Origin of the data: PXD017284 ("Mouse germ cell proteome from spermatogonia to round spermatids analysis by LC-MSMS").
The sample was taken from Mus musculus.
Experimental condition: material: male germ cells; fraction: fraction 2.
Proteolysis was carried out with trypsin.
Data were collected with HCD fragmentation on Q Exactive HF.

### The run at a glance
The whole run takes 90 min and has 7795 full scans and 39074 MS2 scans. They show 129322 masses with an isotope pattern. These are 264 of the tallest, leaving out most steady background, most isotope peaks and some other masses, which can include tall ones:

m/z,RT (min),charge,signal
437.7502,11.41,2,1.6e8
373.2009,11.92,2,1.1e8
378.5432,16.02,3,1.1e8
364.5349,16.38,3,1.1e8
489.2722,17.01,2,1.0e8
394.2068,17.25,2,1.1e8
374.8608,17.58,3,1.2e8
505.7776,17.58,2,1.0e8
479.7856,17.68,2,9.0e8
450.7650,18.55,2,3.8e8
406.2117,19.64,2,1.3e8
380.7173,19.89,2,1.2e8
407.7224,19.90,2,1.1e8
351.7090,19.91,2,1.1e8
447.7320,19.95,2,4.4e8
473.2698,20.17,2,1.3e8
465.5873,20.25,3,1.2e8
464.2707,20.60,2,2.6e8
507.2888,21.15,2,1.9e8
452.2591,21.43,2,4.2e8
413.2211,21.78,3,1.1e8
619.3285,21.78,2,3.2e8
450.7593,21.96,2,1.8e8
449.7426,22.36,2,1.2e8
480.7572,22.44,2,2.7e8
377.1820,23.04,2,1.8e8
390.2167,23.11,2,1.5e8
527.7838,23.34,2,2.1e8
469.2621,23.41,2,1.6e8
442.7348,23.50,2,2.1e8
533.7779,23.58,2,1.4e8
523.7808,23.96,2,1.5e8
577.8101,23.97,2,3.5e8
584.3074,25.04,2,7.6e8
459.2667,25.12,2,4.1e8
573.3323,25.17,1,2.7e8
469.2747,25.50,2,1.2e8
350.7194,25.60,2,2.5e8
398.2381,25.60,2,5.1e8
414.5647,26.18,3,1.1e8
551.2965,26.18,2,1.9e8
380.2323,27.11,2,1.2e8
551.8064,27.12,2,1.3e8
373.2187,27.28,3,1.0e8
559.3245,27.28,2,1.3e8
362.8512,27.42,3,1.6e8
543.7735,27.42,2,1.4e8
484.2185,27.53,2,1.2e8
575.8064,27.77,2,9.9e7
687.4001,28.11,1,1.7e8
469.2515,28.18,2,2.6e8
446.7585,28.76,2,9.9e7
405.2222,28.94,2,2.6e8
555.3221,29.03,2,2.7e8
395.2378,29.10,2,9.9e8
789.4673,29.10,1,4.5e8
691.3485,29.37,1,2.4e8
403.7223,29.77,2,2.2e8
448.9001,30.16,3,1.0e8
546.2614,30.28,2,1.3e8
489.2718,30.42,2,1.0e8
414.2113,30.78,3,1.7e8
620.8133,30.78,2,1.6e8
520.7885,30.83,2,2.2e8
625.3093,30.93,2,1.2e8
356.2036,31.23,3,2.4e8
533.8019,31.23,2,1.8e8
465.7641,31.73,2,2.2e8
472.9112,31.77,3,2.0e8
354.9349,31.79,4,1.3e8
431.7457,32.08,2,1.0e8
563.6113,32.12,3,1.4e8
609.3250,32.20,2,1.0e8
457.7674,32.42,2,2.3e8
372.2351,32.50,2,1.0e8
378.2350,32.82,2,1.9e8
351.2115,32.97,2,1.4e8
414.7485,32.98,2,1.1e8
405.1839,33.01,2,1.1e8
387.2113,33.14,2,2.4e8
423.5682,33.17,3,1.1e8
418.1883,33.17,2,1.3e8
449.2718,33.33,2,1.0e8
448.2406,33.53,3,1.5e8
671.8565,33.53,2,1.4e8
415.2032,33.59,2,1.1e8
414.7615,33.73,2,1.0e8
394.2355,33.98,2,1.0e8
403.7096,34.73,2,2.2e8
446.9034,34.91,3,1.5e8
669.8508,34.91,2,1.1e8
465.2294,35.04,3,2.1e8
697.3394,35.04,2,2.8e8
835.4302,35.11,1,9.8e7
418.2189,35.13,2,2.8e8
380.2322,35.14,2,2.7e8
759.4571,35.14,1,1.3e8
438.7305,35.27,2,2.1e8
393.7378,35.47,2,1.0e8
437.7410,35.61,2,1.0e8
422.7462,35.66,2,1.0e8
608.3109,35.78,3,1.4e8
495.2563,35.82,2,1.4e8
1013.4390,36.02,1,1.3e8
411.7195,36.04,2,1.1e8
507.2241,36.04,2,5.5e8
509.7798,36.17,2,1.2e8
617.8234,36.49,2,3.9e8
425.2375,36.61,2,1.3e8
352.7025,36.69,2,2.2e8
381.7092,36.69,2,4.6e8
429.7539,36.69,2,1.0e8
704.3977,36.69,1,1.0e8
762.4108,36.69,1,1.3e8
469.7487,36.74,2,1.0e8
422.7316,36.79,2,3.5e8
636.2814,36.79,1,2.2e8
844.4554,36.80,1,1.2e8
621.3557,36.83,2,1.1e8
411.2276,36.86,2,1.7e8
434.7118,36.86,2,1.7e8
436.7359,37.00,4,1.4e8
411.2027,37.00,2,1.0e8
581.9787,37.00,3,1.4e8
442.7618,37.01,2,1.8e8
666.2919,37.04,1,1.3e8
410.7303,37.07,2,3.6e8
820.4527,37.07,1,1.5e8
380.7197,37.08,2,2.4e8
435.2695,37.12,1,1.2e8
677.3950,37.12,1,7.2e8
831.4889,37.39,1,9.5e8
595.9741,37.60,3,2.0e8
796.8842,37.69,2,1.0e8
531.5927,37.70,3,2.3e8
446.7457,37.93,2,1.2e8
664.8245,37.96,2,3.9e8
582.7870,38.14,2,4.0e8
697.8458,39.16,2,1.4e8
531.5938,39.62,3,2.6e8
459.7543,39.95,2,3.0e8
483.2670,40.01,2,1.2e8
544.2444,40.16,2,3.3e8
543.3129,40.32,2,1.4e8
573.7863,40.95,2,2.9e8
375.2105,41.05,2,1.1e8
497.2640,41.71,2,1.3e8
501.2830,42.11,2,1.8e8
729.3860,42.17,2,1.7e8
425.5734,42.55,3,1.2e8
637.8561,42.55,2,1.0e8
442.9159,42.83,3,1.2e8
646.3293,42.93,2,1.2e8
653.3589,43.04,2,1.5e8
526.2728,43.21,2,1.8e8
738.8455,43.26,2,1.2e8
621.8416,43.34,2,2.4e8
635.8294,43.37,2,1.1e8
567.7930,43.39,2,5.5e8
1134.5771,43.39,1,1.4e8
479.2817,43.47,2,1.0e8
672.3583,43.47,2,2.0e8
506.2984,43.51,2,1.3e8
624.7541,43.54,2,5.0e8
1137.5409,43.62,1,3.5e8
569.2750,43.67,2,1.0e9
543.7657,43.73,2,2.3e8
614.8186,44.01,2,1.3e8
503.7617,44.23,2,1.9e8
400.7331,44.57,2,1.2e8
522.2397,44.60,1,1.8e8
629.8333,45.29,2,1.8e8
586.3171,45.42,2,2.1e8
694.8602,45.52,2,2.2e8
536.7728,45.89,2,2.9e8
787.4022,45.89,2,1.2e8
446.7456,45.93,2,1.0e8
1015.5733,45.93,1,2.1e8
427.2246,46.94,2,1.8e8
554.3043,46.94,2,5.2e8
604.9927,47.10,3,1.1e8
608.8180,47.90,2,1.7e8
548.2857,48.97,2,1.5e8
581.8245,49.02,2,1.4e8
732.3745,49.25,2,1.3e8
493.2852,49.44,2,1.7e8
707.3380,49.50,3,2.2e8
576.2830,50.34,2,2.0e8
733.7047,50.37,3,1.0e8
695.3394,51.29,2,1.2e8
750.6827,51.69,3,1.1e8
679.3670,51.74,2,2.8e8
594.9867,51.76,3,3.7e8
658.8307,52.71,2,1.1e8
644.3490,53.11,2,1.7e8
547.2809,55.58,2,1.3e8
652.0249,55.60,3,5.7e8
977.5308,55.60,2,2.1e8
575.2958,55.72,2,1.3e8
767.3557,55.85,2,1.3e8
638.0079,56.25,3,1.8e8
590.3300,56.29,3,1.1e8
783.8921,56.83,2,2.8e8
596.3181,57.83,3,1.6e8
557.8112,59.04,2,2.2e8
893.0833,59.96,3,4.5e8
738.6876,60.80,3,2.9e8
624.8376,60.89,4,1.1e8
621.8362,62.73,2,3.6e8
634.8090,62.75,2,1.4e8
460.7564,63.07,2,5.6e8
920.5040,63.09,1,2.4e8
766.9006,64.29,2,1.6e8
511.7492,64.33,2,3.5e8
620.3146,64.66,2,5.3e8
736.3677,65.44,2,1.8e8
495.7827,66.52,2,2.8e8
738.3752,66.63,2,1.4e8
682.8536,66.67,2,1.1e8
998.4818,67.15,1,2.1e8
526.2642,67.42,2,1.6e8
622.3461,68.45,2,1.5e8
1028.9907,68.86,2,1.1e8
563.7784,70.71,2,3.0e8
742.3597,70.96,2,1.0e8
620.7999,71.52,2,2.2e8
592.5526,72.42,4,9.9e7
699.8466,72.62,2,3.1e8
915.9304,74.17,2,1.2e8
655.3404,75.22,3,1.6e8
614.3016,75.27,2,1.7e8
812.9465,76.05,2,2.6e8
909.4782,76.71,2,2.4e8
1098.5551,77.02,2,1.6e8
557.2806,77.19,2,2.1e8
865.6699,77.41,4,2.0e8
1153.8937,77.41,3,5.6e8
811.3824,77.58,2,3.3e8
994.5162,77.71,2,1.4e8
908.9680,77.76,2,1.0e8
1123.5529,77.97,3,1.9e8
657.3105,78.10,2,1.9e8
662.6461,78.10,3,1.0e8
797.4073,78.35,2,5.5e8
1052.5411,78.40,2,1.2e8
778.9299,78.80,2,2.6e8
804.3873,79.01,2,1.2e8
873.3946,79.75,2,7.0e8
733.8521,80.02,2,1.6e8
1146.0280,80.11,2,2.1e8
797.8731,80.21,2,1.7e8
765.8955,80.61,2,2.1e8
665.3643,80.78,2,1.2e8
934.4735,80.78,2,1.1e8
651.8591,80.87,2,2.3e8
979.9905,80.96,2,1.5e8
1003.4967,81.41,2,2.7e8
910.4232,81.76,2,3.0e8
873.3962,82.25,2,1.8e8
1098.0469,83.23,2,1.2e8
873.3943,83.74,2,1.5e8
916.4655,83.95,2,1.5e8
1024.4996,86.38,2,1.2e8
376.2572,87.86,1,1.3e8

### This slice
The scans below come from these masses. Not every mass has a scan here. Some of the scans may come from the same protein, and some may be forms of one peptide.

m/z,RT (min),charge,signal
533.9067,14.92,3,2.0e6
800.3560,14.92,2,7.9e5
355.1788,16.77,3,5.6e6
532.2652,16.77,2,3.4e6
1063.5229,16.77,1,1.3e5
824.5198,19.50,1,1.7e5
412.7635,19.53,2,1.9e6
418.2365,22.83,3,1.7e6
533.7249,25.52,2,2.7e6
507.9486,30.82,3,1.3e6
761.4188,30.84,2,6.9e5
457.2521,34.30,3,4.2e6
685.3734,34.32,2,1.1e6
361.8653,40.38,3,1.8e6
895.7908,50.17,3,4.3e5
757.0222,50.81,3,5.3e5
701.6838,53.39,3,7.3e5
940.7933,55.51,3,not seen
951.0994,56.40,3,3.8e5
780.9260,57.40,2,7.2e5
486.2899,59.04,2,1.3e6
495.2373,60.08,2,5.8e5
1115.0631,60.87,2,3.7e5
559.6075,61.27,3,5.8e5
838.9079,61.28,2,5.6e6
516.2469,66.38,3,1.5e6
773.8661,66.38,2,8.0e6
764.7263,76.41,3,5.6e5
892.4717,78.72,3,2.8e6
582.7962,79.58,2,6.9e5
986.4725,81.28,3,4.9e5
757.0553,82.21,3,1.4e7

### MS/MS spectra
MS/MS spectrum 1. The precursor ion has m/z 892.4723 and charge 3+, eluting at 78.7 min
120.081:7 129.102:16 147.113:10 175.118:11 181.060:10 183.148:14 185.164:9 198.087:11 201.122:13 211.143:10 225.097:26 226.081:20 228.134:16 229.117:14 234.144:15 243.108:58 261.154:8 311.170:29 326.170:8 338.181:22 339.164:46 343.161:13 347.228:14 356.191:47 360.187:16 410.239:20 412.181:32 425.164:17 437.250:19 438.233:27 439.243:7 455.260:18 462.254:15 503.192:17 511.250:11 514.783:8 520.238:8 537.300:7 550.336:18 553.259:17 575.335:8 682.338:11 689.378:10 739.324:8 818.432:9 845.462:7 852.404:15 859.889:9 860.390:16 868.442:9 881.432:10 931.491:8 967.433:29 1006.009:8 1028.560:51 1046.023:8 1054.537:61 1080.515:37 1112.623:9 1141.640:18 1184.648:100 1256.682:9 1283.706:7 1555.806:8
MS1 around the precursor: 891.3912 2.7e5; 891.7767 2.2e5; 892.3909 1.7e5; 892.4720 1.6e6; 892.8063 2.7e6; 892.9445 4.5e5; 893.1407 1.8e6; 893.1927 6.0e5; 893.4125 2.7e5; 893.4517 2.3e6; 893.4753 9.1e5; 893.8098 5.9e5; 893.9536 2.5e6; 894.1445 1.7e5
Match: QNIVLPPDDKGELDLPLENLDLSK, probability 99%
From: OTU domain-containing protein 4 (Otud4, B2RRE7)
Ions assigned:
y1-H2O	129.10
y1	147.11
int(LP-CO)	183.15
int(LS)	201.12
int(LP)	211.14
b2-H2O	225.10
b2-NH3	226.08
int(NI)	228.13
int(LD)	229.12
y2	234.14
b2	243.11
int(DLP)	326.17
b3-H2O	338.18
b3-NH3	339.16
int(NLD)	343.16
y3	347.23
b3	356.19
int(PPDD)	425.16
b4-H2O	437.25
b4-NH3	438.23
b4	455.26
y4	462.25
y9(2+)	514.78
b5-H2O	550.34
int(PPDDK)	553.26
y5	575.34
int(PLENLD)	682.34
y6	689.38
y18(2+)	1006.01
y9	1028.56
y19-NH3(2+)	1046.02
y19(2+)	1054.54
y10	1141.64
y14	1555.81

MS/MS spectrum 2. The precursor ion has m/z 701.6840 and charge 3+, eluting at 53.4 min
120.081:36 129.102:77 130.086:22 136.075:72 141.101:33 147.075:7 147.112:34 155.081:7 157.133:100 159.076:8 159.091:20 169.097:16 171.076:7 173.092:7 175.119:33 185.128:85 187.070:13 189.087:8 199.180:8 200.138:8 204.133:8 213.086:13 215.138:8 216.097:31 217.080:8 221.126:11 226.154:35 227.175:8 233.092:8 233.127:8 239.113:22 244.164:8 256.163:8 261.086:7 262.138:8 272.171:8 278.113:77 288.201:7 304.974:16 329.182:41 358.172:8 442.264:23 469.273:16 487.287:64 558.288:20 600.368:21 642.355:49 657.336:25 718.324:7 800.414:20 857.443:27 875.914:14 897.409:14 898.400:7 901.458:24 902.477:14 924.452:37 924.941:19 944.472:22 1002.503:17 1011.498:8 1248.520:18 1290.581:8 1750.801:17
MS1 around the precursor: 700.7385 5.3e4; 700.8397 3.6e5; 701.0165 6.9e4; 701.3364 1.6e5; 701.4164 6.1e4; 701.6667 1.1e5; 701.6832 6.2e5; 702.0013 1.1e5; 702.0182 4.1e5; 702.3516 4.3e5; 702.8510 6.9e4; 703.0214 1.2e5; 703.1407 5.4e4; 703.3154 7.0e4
Match: AIAPPYSLC(+57.02)QTGEDLPKDK, probability 99%
From: OTU domain-containing protein 4 (Otud4, B2RRE7)
Ions assigned:
y1-H2O	129.10
y1-NH3	130.09
imm(Y)	136.08
y1	147.11
a2	157.13
b2	185.13
b3	256.16
y2	262.14
int(PPY)	358.17
y4-H2O	469.27
y4	487.29
int(PPYSL)	558.29
y5	600.37
y15(2+)	875.91
y8	901.46
y9	1002.50
y11	1290.58

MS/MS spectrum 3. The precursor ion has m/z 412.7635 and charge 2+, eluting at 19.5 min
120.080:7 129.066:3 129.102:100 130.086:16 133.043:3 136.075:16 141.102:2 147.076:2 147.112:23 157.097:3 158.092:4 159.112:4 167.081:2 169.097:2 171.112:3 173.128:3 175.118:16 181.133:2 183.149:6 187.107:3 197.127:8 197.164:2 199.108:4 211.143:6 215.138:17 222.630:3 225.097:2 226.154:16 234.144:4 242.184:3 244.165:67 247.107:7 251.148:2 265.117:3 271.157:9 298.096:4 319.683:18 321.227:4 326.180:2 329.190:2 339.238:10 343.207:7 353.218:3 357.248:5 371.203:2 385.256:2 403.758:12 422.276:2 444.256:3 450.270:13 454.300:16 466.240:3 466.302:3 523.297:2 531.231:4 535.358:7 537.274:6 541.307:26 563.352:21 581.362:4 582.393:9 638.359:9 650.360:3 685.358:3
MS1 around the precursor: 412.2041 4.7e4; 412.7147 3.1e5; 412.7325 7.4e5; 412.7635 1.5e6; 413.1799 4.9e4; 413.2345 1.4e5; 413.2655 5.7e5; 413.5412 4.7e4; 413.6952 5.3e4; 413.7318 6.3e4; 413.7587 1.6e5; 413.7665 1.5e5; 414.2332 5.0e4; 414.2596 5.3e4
Match: ELKPLPK, probability 99%
From: Serum response factor-binding protein 1 (Srfbp1, Q9CZ91)
Ions assigned:
y1-H2O	129.10
y1-NH3	130.09
y1	147.11
a2	215.14
y2-H2O	226.15
y2	244.17
y3-H2O	339.24
b3-H2O	353.22
y3	357.25
precursor-H2O(2+)	403.76
b4-H2O	450.27
y4	454.30
b5-H2O	563.35
b5	581.36
y5	582.39

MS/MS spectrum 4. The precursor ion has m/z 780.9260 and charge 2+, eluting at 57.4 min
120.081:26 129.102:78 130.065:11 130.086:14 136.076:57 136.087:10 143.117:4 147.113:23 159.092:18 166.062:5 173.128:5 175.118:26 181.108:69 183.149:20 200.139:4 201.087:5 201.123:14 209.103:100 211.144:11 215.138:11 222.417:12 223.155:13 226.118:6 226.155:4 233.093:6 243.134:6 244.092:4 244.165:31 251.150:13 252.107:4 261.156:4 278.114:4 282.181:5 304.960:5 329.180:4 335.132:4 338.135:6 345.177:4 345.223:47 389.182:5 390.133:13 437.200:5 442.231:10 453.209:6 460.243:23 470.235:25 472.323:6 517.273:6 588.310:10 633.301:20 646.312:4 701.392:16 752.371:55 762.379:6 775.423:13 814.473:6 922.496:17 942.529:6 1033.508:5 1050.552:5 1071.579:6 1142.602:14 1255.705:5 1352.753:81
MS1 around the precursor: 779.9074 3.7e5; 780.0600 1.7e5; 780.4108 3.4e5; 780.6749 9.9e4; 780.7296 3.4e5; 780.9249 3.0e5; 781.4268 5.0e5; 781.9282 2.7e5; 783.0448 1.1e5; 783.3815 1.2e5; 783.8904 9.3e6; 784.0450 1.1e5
Match: HAPLAEQILAGN(+0.98)AVR, probability 98%
From: Bystin (Bysl, O54825)
Ions assigned:
y1	175.12
a2	181.11
b2	209.10
int(AGN(+0.98))	244.09
int(APL)	282.18
y3	345.22
int(LAEQ)	442.23
y4	460.24
y5	517.27
y6	588.31
y7	701.39
y8	814.47
y9	942.53
y10	1071.58
y11	1142.60
y12	1255.71
y13	1352.75

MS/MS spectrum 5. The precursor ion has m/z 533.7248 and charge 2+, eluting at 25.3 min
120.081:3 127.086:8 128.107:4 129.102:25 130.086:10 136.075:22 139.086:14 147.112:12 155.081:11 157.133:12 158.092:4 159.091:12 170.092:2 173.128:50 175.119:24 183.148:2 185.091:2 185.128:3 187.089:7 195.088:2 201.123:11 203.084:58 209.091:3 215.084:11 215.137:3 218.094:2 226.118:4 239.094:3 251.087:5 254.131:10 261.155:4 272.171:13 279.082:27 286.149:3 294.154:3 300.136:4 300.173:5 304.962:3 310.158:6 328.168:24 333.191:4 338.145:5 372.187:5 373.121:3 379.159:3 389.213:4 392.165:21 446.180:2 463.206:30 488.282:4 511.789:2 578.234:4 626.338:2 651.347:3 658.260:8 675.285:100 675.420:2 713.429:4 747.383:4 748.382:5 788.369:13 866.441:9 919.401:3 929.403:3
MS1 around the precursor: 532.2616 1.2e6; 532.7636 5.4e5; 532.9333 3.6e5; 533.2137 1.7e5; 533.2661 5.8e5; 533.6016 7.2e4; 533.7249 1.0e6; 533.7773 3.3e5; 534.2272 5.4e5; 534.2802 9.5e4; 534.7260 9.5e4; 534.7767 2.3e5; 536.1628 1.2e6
Match: M(+15.99)MIPDC(+57.02)QR, probability 90%; or MM(+15.99)IPDC(+57.02)QR, probability 10%
The fragments leave the site open.
From: Tubulin-specific chaperone A (Tbca, P48428)
Ions assigned, assuming the first:
y1-NH3	158.09
y1	175.12
b2-CH4SO	215.08
a2	251.09
b2	279.08
y2-NH3	286.15
b3-CH4SO	328.17
y5(2+)	338.15
b3	392.17
y3-NH3	446.18
y3	463.21
y4	578.23
y5-NH3	658.26
y5	675.29
y6	788.37
y7	919.40

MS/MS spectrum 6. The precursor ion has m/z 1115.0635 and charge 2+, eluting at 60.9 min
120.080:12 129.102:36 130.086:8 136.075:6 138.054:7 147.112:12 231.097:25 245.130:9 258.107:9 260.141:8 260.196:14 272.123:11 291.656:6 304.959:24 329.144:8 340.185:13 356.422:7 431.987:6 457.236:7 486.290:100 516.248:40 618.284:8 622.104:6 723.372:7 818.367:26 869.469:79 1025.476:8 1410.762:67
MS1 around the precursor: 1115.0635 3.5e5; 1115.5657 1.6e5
Match: TEMKQEAPPSFLPPEASQLK with an M+1 precursor, probability 90%
From: Heterogeneous nuclear ribonucleoprotein U-like protein 1 (Hnrnpul1, Q8VDM6)
Ions assigned:
imm(F)	120.08
y1-H2O	129.10
y1-NH3	130.09
y1	147.11
b2	231.10
int(QE)	258.11
int(MK)	260.14
y2	260.20
int(QEA)	329.14
int(KQEA)	457.24
b5	618.28
b7	818.37
y8	869.47
y13	1410.76

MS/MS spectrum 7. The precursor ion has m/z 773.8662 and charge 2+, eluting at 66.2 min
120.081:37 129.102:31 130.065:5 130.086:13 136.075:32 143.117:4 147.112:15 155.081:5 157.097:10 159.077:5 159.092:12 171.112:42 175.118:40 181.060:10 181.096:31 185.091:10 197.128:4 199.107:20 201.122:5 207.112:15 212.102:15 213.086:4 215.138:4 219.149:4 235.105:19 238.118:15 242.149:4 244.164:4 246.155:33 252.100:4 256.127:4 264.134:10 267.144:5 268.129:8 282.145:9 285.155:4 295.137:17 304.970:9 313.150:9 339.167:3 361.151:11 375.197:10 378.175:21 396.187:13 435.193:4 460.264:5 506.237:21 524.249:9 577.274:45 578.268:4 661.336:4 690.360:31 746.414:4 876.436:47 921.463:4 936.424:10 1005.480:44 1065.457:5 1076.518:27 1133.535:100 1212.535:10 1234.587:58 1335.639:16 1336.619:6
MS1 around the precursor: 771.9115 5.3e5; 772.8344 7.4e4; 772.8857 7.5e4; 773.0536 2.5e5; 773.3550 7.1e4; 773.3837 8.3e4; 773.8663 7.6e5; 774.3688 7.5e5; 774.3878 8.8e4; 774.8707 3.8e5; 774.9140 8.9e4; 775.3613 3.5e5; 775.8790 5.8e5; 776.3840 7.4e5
Match: GGPTTGAEWLAMEAR, probability 99%
From: Speckle targeted PIP5K1A-regulated poly(A) polymerase (Tut1, Q8R3F9)
Ions assigned:
int(GP)	155.08
int(TG)	159.08
imm(W)	159.09
int(PT-CO)	171.11
y1	175.12
int(PT-H2O)	181.10
int(PT)	199.11
b3	212.10
int(GPT-H2O)	238.12
y2	246.16
int(GPT)	256.13
a4	285.16
b4-H2O	295.14
b4	313.15
y3	375.20
b5-H2O	396.19
y4	506.24
b7-H2O	524.25
y5	577.27
y6	690.36
y7	876.44
y8	1005.48
y9	1076.52
y10	1133.54
y11	1234.59
y12	1335.64

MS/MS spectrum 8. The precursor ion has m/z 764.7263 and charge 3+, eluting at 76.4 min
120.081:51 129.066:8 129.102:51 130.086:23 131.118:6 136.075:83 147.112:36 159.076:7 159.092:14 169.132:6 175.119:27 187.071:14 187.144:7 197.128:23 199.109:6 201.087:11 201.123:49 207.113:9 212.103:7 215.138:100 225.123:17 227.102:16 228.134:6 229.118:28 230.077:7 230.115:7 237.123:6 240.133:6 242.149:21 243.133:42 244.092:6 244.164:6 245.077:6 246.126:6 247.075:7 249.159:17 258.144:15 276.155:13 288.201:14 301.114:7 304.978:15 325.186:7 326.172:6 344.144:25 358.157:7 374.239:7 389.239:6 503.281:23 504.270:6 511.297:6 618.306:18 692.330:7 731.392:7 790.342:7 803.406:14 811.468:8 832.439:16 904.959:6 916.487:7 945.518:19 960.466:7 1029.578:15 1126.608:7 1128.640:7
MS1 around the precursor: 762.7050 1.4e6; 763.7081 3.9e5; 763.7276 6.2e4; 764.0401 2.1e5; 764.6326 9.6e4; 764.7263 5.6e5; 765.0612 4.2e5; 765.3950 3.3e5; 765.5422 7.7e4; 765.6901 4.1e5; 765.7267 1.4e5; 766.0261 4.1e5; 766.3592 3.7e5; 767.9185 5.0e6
Match: EILQTYGYEHILTLN(+0.98)NLEK, probability 85%; or EILQTYGYEHILTLNN(+0.98)LEK, probability 15%
The fragments leave the site open.
From: Vacuolar protein sorting-associated protein 33A (Vps33a, Q9D2N9)
Ions assigned, assuming the first:
y1-H2O	129.10
y1-NH3	130.09
imm(Y)	136.08
y1	147.11
int(LN(+0.98)-CO)	201.12
int(QT-H2O)	212.10
a2	215.14
b2-H2O	225.12
int(NL)	228.13
int(LN(+0.98))	229.12
int(N(+0.98)N)	230.08
int(QT)	230.12
int(LQ)	242.15
b2	243.13
y2-H2O	258.14
y2	276.16
y3	389.24
y4	503.28
y5	618.31
y6	731.39
y7	832.44
y15(2+)	904.96
y8	945.52
y16-NH3(2+)	960.47

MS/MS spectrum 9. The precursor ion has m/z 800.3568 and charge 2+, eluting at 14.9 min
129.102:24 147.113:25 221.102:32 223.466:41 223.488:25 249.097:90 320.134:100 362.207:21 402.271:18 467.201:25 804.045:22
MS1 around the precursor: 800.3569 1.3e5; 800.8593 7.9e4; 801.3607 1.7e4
Match: (-17.03)-QHAFSSHSTGSQSQK, probability 90%
From: OTU domain-containing protein 4 (Otud4, B2RRE7)
Ions assigned:
y1-H2O	129.10
y1	147.11
a2	221.10
b2	249.10
b3	320.13
y3	362.21
b4	467.20

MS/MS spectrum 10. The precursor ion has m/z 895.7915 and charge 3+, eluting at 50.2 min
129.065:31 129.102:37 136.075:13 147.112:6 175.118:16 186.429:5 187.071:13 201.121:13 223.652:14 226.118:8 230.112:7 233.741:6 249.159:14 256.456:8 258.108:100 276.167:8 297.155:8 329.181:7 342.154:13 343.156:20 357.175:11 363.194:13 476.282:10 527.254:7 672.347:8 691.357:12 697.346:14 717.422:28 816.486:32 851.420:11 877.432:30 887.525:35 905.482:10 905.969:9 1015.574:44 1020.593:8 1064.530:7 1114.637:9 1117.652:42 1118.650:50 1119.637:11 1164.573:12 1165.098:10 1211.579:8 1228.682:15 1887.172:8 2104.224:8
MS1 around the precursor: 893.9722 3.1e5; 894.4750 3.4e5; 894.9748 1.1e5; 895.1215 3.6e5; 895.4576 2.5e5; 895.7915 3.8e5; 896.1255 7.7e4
Match: AGEVTSSEIHNSKDNVQAVQLLSTR with an M+2 precursor, probability 95%
From: Cytoskeleton-associated protein 2 (Ckap2, Q3V1H1)
Ions assigned:
b2	129.07
y1	175.12
int(GE)	187.07
int(VT)	201.12
a3	230.11
b3	258.11
y2	276.17
a4	329.18
b4	357.18
y3	363.19
y4	476.28
b6-H2O	527.25
y6	717.42
y7	816.49
y8	887.53
y16(2+)	905.48
y9	1015.57
y10	1114.64
y11	1228.68

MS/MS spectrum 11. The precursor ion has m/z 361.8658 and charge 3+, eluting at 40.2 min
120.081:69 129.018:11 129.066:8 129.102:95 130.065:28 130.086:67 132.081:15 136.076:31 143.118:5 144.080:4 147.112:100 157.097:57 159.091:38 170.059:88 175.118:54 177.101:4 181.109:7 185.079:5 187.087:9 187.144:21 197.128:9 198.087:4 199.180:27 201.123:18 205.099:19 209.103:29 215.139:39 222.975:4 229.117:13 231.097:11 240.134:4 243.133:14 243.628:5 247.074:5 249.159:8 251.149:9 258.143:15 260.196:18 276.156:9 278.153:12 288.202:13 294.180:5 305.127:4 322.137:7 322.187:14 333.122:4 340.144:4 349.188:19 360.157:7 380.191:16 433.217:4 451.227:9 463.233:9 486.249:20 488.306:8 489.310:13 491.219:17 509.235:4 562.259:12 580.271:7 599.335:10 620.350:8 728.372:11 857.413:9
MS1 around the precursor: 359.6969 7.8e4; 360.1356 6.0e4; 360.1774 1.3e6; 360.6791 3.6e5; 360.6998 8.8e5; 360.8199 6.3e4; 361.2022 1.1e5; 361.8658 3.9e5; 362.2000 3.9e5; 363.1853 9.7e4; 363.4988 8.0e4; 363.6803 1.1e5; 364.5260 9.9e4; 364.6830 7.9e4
Match: LLEEIHAMK, probability 99%
From: Serum response factor-binding protein 1 (Srfbp1, Q9CZ91)
Ions assigned:
y1-H2O	129.10
y1-NH3	130.09
y1	147.11
a2	199.18
y4(2+)	243.63
y2	278.15
int(IHA)	322.19
int(HAM)	340.14
y3	349.19
int(EIH)	380.19
int(EIHA)	451.23
y4	486.25
int(EEIH)	509.24
y5	599.34
y6	728.37
y7	857.41

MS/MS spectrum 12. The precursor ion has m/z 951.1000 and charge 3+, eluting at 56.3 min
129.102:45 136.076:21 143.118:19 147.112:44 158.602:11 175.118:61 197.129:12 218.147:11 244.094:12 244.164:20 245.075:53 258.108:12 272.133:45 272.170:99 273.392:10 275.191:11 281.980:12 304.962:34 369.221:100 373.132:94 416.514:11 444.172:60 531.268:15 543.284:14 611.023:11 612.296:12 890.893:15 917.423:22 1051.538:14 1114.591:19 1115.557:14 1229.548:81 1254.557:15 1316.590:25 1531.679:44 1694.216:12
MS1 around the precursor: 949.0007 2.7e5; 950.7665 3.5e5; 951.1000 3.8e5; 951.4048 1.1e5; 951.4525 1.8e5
Match: DEQAFPALSSSSVSQSPSQNSNAC(+57.02)VPR with an M+1 precursor, probability 90%
From: OTU domain-containing protein 4 (Otud4, B2RRE7)
Ions assigned:
y1	175.12
int(VP)	197.13
b2	245.08
int(EQ)	258.11
y2	272.17
b3	373.13
b4	444.17
y4	531.27
y8	917.42
y11	1229.55
y12	1316.59
y14	1531.68

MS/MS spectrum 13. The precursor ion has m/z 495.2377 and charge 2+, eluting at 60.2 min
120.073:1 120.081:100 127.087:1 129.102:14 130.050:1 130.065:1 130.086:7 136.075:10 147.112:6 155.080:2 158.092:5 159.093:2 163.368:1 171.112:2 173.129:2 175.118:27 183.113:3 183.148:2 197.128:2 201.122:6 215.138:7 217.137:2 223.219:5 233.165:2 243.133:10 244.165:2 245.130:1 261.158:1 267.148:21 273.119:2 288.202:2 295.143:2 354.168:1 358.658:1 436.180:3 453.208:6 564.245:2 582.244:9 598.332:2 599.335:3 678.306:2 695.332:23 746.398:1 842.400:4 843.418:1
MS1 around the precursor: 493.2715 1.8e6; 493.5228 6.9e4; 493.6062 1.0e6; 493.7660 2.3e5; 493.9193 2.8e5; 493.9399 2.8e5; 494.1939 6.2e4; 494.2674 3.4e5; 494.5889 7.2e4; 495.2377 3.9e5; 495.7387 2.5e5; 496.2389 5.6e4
Match: FFLEYDR, probability 99%
From: Activating molecule in BECN1-regulated autophagy protein 1 (Ambra1, A2AH22)
Ions assigned:
imm(F)	120.08
imm(Y)	136.08
y1-NH3	158.09
y1	175.12
int(LE-CO)	215.14
int(FL-CO)	233.17
int(LE)	243.13
int(FL)	261.16
a2	267.15
y2-NH3	273.12
b2	295.14
y3-NH3	436.18
y3	453.21
y4	582.24
y5-NH3	678.31
y5	695.33
y6	842.40

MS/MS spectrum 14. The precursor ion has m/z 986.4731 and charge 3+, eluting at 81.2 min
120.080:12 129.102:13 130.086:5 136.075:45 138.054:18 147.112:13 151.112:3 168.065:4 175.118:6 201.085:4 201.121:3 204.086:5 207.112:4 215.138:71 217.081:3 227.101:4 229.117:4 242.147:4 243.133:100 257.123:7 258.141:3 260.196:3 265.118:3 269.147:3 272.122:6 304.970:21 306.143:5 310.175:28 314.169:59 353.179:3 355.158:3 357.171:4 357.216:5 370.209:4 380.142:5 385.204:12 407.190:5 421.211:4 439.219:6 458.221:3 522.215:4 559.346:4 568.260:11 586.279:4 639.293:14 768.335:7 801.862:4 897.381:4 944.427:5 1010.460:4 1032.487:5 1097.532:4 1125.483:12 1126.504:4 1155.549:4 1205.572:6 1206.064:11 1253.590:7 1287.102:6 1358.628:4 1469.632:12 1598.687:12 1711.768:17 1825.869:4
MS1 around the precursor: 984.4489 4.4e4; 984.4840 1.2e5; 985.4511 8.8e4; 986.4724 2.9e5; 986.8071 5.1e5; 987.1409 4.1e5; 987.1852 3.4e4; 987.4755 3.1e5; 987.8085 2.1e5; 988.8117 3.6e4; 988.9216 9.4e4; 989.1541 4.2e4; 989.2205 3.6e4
Match: LEAAYTDLQQILESEKDLEEAEEYK, probability 99%
From: Tubulin-specific chaperone A (Tbca, P48428)
Ions assigned:
y1-H2O	129.10
y1-NH3	130.09
imm(Y)	136.08
y1	147.11
int(EA)	201.09
int(DL-CO)	201.12
a2	215.14
int(TD)	217.08
int(DL)	229.12
int(LQ)	242.15
b2	243.13
int(QQ)	257.12
int(EK)	258.14
int(YT)	265.12
int(EAA)	272.12
int(AAY)	306.14
y2	310.18
b3	314.17
int(LQQ)	370.21
int(YTD)	380.14
b4	385.20
int(AAYT)	407.19
y3-H2O	421.21
y3	439.22
int(TDLQ)	458.22
y4	568.26
y5	639.29
y6	768.34
y7	897.38
y8	1010.46
y17-NH3(2+)	1032.49
y18(2+)	1097.53
y9	1125.48
y20(2+)	1205.57
y20(2+) 13C	1206.06
y10	1253.59
y21(2+)	1287.10
y12	1469.63
y13	1598.69
y14	1711.77

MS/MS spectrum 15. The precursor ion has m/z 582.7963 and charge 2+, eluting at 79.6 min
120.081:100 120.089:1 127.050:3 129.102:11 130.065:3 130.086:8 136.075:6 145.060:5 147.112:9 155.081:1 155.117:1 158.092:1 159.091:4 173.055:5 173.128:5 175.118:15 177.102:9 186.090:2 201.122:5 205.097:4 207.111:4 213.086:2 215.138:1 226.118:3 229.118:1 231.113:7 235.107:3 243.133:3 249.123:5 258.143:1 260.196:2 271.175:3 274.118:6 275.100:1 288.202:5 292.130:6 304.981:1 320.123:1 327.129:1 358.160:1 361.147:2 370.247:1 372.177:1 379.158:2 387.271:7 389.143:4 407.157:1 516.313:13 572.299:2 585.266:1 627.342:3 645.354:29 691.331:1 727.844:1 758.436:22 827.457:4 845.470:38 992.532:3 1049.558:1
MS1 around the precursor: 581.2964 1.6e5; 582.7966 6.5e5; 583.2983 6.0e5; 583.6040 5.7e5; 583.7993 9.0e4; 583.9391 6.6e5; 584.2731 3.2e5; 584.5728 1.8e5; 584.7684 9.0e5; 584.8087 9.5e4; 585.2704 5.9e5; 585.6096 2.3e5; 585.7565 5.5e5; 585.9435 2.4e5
Match: N(+0.98)GFSLEEVLR, probability 99%
From: CCAAT/enhancer-binding protein zeta (Cebpz, P53569)
Ions assigned:
imm(F)	120.08
a2	145.06
y1-NH3	158.09
b2	173.06
int(SL-CO)	173.13
y1	175.12
int(GF-CO)	177.10
int(SL)	201.12
int(GF)	205.10
int(FS-CO)	207.11
int(LE-CO)	215.14
int(EV)	229.12
int(FS)	235.11
int(LE)	243.13
y2-NH3	271.18
y2	288.20
a3	292.13
b3	320.12
int(EEV)	358.16
y3-NH3	370.25
int(LEE)	372.18
a4	379.16
y3	387.27
b4-H2O	389.14
b4	407.16
y4	516.31
y5-H2O	627.34
y5	645.35
y6	758.44
y7-H2O	827.46
y7	845.47
y8	992.53
y9	1049.56

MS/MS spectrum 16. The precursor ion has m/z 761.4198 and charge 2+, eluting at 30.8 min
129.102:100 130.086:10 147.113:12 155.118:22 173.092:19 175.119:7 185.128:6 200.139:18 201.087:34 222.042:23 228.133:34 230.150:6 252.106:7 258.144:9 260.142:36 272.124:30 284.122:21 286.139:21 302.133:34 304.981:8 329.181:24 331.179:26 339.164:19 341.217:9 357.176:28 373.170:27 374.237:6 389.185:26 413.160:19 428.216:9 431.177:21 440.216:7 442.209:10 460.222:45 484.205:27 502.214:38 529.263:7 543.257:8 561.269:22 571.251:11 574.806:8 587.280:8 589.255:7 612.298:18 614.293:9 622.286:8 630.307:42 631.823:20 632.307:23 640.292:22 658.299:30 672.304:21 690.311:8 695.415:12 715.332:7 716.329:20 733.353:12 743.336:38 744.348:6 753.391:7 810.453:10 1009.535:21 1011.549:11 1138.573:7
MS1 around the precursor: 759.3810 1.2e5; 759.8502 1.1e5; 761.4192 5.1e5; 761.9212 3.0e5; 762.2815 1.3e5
Match: KAALEAQN(+0.98)ALHNIK, probability 90%
From: CUGBP Elav-like family member 2 (Celf2, Q9Z0H4)
Ions assigned:
y1-H2O	129.10
y1-NH3	130.09
y1	147.11
b2	200.14
y3	374.24
b11(2+)	574.81
b12(2+)	631.82
y6	695.42
y7	810.45
y9	1009.54
b10	1011.55
y10	1138.57

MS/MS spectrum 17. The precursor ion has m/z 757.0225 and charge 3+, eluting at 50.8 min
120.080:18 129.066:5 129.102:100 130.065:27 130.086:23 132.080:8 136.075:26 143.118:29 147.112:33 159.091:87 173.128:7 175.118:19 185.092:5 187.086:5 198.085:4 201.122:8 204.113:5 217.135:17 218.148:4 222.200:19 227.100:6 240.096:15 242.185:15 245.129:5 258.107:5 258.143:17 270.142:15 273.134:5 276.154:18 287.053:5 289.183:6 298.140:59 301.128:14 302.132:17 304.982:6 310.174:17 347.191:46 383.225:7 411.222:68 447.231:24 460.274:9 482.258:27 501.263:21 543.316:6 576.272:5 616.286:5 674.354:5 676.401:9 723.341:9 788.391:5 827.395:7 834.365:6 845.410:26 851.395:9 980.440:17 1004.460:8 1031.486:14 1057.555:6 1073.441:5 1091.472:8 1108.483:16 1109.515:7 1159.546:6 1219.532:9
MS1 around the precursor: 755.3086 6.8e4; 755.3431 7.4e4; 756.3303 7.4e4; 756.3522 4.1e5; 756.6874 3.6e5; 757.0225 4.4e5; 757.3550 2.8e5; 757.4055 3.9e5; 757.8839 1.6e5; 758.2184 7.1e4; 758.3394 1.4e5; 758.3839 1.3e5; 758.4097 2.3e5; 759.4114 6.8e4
Match: no confident match

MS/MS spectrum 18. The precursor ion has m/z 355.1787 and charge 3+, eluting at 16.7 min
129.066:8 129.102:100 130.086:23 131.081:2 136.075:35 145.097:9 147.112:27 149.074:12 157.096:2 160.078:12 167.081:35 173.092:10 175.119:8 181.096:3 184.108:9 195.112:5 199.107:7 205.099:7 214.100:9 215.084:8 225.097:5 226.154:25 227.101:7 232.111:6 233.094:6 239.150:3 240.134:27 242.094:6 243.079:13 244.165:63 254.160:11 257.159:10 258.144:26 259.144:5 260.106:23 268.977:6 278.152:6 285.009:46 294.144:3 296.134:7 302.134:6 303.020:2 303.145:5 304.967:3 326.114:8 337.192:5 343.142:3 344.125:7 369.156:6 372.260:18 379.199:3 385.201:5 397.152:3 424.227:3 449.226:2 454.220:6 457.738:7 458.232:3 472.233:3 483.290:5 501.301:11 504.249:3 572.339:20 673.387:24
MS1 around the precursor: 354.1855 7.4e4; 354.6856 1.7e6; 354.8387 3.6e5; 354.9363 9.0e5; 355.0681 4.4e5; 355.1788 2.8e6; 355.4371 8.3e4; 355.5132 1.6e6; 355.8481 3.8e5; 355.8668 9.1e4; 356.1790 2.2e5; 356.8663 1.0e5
Match: MQMTAEKPK, probability 99%
From: Cytoskeleton-associated protein 2 (Ckap2, Q3V1H1)
Ions assigned:
y1-H2O	129.10
y1-NH3	130.09
y1	147.11
y2-H2O	226.15
a2	232.11
b2-H2O	242.09
b2-NH3	243.08
y2	244.17
b2	260.11
int(TAE)	302.13
y3	372.26
y8-H2O(2+)	457.74
y8-NH3(2+)	458.23
y4-H2O	483.29
y4	501.30
y5	572.34
y6	673.39

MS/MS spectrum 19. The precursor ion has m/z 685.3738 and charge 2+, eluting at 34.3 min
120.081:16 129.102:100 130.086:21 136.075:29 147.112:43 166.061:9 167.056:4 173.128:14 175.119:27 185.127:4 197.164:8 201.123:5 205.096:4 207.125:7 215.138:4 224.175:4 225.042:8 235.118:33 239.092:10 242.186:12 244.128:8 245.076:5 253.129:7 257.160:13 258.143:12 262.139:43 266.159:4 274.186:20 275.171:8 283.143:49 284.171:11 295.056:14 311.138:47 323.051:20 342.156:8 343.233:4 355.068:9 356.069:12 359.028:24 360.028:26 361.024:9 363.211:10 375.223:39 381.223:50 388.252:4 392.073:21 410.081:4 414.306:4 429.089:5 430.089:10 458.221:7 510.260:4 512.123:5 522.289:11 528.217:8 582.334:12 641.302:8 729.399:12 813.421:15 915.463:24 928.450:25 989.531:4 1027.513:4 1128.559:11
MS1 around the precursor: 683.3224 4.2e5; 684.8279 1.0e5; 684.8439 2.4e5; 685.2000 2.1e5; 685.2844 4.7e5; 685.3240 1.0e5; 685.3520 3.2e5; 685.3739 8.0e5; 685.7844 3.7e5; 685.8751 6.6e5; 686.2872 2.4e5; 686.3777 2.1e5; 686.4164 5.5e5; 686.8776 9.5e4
Match: KLTVN(+0.98)GFVEPHK, probability 99%
From: Importin-11 (Ipo11, Q8K2V6)
Ions assigned:
imm(F)	120.08
y1-H2O	129.10
y1-NH3	130.09
y1	147.11
b2-H2O	224.18
b2	242.19
y2-H2O	266.16
y2	284.17
b3	343.23
y3-H2O	363.21
y3	381.22
y4	510.26
y7	813.42
y8	928.45
b9	989.53
y9	1027.51
y10	1128.56

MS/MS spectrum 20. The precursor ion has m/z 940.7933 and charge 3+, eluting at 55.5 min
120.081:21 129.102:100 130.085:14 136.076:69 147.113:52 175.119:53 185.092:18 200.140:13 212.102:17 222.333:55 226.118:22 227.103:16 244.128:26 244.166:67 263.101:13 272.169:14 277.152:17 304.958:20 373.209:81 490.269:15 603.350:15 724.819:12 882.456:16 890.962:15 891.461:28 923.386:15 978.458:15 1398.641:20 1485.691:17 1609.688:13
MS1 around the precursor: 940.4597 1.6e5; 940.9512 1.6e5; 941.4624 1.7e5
Match: KDFVIYQEPNVSPSHVTENNFPEK with an M+2 precursor, probability 90%
From: OTU domain-containing protein 4 (Otud4, B2RRE7)
Ions assigned:
imm(F)	120.08
y1-H2O	129.10
y1-NH3	130.09
imm(Y)	136.08
y1	147.11
int(SP)	185.09
int(PN)	212.10
b2-H2O	226.12
b2-NH3	227.10
b2	244.13
int(DF)	263.10
int(IY)	277.15
y3	373.21
b4	490.27
b5	603.35
y8	978.46
y12	1398.64
y13	1485.69

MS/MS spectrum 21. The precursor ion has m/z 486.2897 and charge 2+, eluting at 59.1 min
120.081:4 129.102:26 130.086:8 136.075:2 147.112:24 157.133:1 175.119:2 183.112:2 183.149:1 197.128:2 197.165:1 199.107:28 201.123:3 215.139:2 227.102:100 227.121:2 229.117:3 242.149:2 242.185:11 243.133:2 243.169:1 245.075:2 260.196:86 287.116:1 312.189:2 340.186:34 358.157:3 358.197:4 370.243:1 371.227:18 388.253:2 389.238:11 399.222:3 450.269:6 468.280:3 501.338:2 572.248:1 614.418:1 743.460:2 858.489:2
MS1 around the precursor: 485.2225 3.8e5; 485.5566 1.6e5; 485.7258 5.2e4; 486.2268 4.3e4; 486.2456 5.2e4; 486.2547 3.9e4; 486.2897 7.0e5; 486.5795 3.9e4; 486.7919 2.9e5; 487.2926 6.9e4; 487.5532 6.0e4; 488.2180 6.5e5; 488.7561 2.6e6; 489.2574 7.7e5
Match: LDELLQLK, probability 99%
From: T-complex protein 1 subunit eta (Cct7, P80313)
Ions assigned:
y1-H2O	129.10
y1-NH3	130.09
y1	147.11
a2	201.12
b2	229.12
y2-H2O	242.19
y2-NH3	243.17
y2	260.20
b3	358.16
y3-H2O	370.24
y3-NH3	371.23
y3	388.25
y4	501.34
y5	614.42
y6	743.46
y7	858.49

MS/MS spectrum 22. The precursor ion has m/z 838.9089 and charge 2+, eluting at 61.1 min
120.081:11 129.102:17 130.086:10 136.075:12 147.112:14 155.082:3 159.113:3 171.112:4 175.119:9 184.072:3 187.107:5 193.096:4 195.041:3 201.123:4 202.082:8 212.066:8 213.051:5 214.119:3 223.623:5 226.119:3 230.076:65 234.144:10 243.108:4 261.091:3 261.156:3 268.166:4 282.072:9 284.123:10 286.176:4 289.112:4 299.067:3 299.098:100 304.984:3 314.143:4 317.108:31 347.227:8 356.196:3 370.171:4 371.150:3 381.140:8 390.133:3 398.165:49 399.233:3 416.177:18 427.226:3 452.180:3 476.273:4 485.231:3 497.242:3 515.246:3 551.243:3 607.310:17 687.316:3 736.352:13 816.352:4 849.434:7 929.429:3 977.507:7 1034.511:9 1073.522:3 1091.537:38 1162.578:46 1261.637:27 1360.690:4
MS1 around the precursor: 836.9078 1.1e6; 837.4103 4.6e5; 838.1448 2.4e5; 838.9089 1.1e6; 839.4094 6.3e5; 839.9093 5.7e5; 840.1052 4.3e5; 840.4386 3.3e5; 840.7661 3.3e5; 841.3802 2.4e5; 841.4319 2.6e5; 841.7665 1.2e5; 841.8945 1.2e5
Match: NDSVVAGGGAIEMELSK, probability 99%
From: T-complex protein 1 subunit eta (Cct7, P80313)
Ions assigned:
y1-H2O	129.10
y1-NH3	130.09
y1	147.11
int(SV-CO)	159.11
int(VA)	171.11
int(SV)	187.11
int(LS)	201.12
a2	202.08
b2-H2O	212.07
b2-NH3	213.05
b2	230.08
y2	234.14
int(AGGG)	243.11
int(EM)	261.09
int(SVV-H2O)	268.17
int(SVV)	286.18
a3	289.11
b3-H2O	299.10
b3	317.11
y3	347.23
int(EME)	390.13
b4-H2O	398.17
b4	416.18
y4	476.27
b5	515.25
y5	607.31
y6	736.35
y7	849.43
y10	1034.51
y11-H2O	1073.52
y11	1091.54
y12	1162.58
y13	1261.64

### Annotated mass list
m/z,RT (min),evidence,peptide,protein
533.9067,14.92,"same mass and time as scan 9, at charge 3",(-17.03)-QHAFSSHSTGSQSQK,Otud4
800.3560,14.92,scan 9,(-17.03)-QHAFSSHSTGSQSQK,Otud4
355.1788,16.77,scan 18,MQMTAEKPK,Ckap2
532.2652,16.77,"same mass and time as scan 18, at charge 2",MQMTAEKPK,Ckap2
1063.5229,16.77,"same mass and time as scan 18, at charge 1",MQMTAEKPK,Ckap2
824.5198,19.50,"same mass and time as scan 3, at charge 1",ELKPLPK,Srfbp1
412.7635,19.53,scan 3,ELKPLPK,Srfbp1
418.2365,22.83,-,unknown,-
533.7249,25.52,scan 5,M(+15.99)MIPDC(+57.02)QR (site uncertain),Tbca
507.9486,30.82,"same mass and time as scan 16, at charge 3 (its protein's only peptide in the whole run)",KAALEAQN(+0.98)ALHNIK,Celf2 (rests on one peptide)
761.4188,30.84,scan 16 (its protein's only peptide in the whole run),KAALEAQN(+0.98)ALHNIK,Celf2 (rests on one peptide)
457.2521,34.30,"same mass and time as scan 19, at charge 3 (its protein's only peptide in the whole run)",KLTVN(+0.98)GFVEPHK,Ipo11 (rests on one peptide)
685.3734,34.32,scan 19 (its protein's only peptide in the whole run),KLTVN(+0.98)GFVEPHK,Ipo11 (rests on one peptide)
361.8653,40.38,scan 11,LLEEIHAMK,Srfbp1
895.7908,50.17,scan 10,AGEVTSSEIHNSKDNVQAVQLLSTR with an M+2 precursor,Ckap2
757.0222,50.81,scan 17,unknown,-
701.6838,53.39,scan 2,AIAPPYSLC(+57.02)QTGEDLPKDK,Otud4
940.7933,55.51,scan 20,KDFVIYQEPNVSPSHVTENNFPEK with an M+2 precursor,Otud4
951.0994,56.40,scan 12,DEQAFPALSSSSVSQSPSQNSNAC(+57.02)VPR with an M+1 precursor,Otud4
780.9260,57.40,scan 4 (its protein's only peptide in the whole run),HAPLAEQILAGN(+0.98)AVR,Bysl (rests on one peptide)
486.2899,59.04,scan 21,LDELLQLK,Cct7
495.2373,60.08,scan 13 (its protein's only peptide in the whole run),FFLEYDR,Ambra1 (rests on one peptide)
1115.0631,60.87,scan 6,TEMKQEAPPSFLPPEASQLK with an M+1 precursor,Hnrnpul1
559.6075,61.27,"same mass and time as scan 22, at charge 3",NDSVVAGGGAIEMELSK,Cct7
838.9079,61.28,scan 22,NDSVVAGGGAIEMELSK,Cct7
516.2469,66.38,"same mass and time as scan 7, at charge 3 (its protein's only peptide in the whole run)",GGPTTGAEWLAMEAR,Tut1 (rests on one peptide)
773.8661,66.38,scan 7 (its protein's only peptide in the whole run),GGPTTGAEWLAMEAR,Tut1 (rests on one peptide)
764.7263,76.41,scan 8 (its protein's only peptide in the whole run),EILQTYGYEHILTLN(+0.98)NLEK (site uncertain),Vps33a (rests on one peptide)
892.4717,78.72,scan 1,QNIVLPPDDKGELDLPLENLDLSK,Otud4
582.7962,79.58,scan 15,N(+0.98)GFSLEEVLR,Cebpz
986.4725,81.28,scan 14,LEAAYTDLQQILESEKDLEEAEEYK,Tbca
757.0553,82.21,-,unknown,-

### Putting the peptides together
- Scans 1, 2, 9, 12 and 20: 5 peptides of OTU domain-containing protein 4 (Otud4, B2RRE7). These scans cover residues 115-138, 388-402, 465-491, 673-691 and 873-896 of its 1107 residues.
- Scans 3 and 11: 2 peptides of Serum response factor-binding protein 1 (Srfbp1, Q9CZ91). These scans cover residues 68-76 and 318-324 of its 441 residues.
- Scans 5 and 14: 2 peptides of Tubulin-specific chaperone A (Tbca, P48428). These scans cover residues 62-69 and 71-95 of its 108 residues.
- Scans 10 and 18: 2 peptides of Cytoskeleton-associated protein 2 (Ckap2, Q3V1H1). These scans cover residues 107-131 and 153-161 of its 664 residues.
- Scans 21 and 22: 2 peptides of T-complex protein 1 subunit eta (Cct7, P80313). These scans cover residues 186-193 and 402-418 of its 544 residues.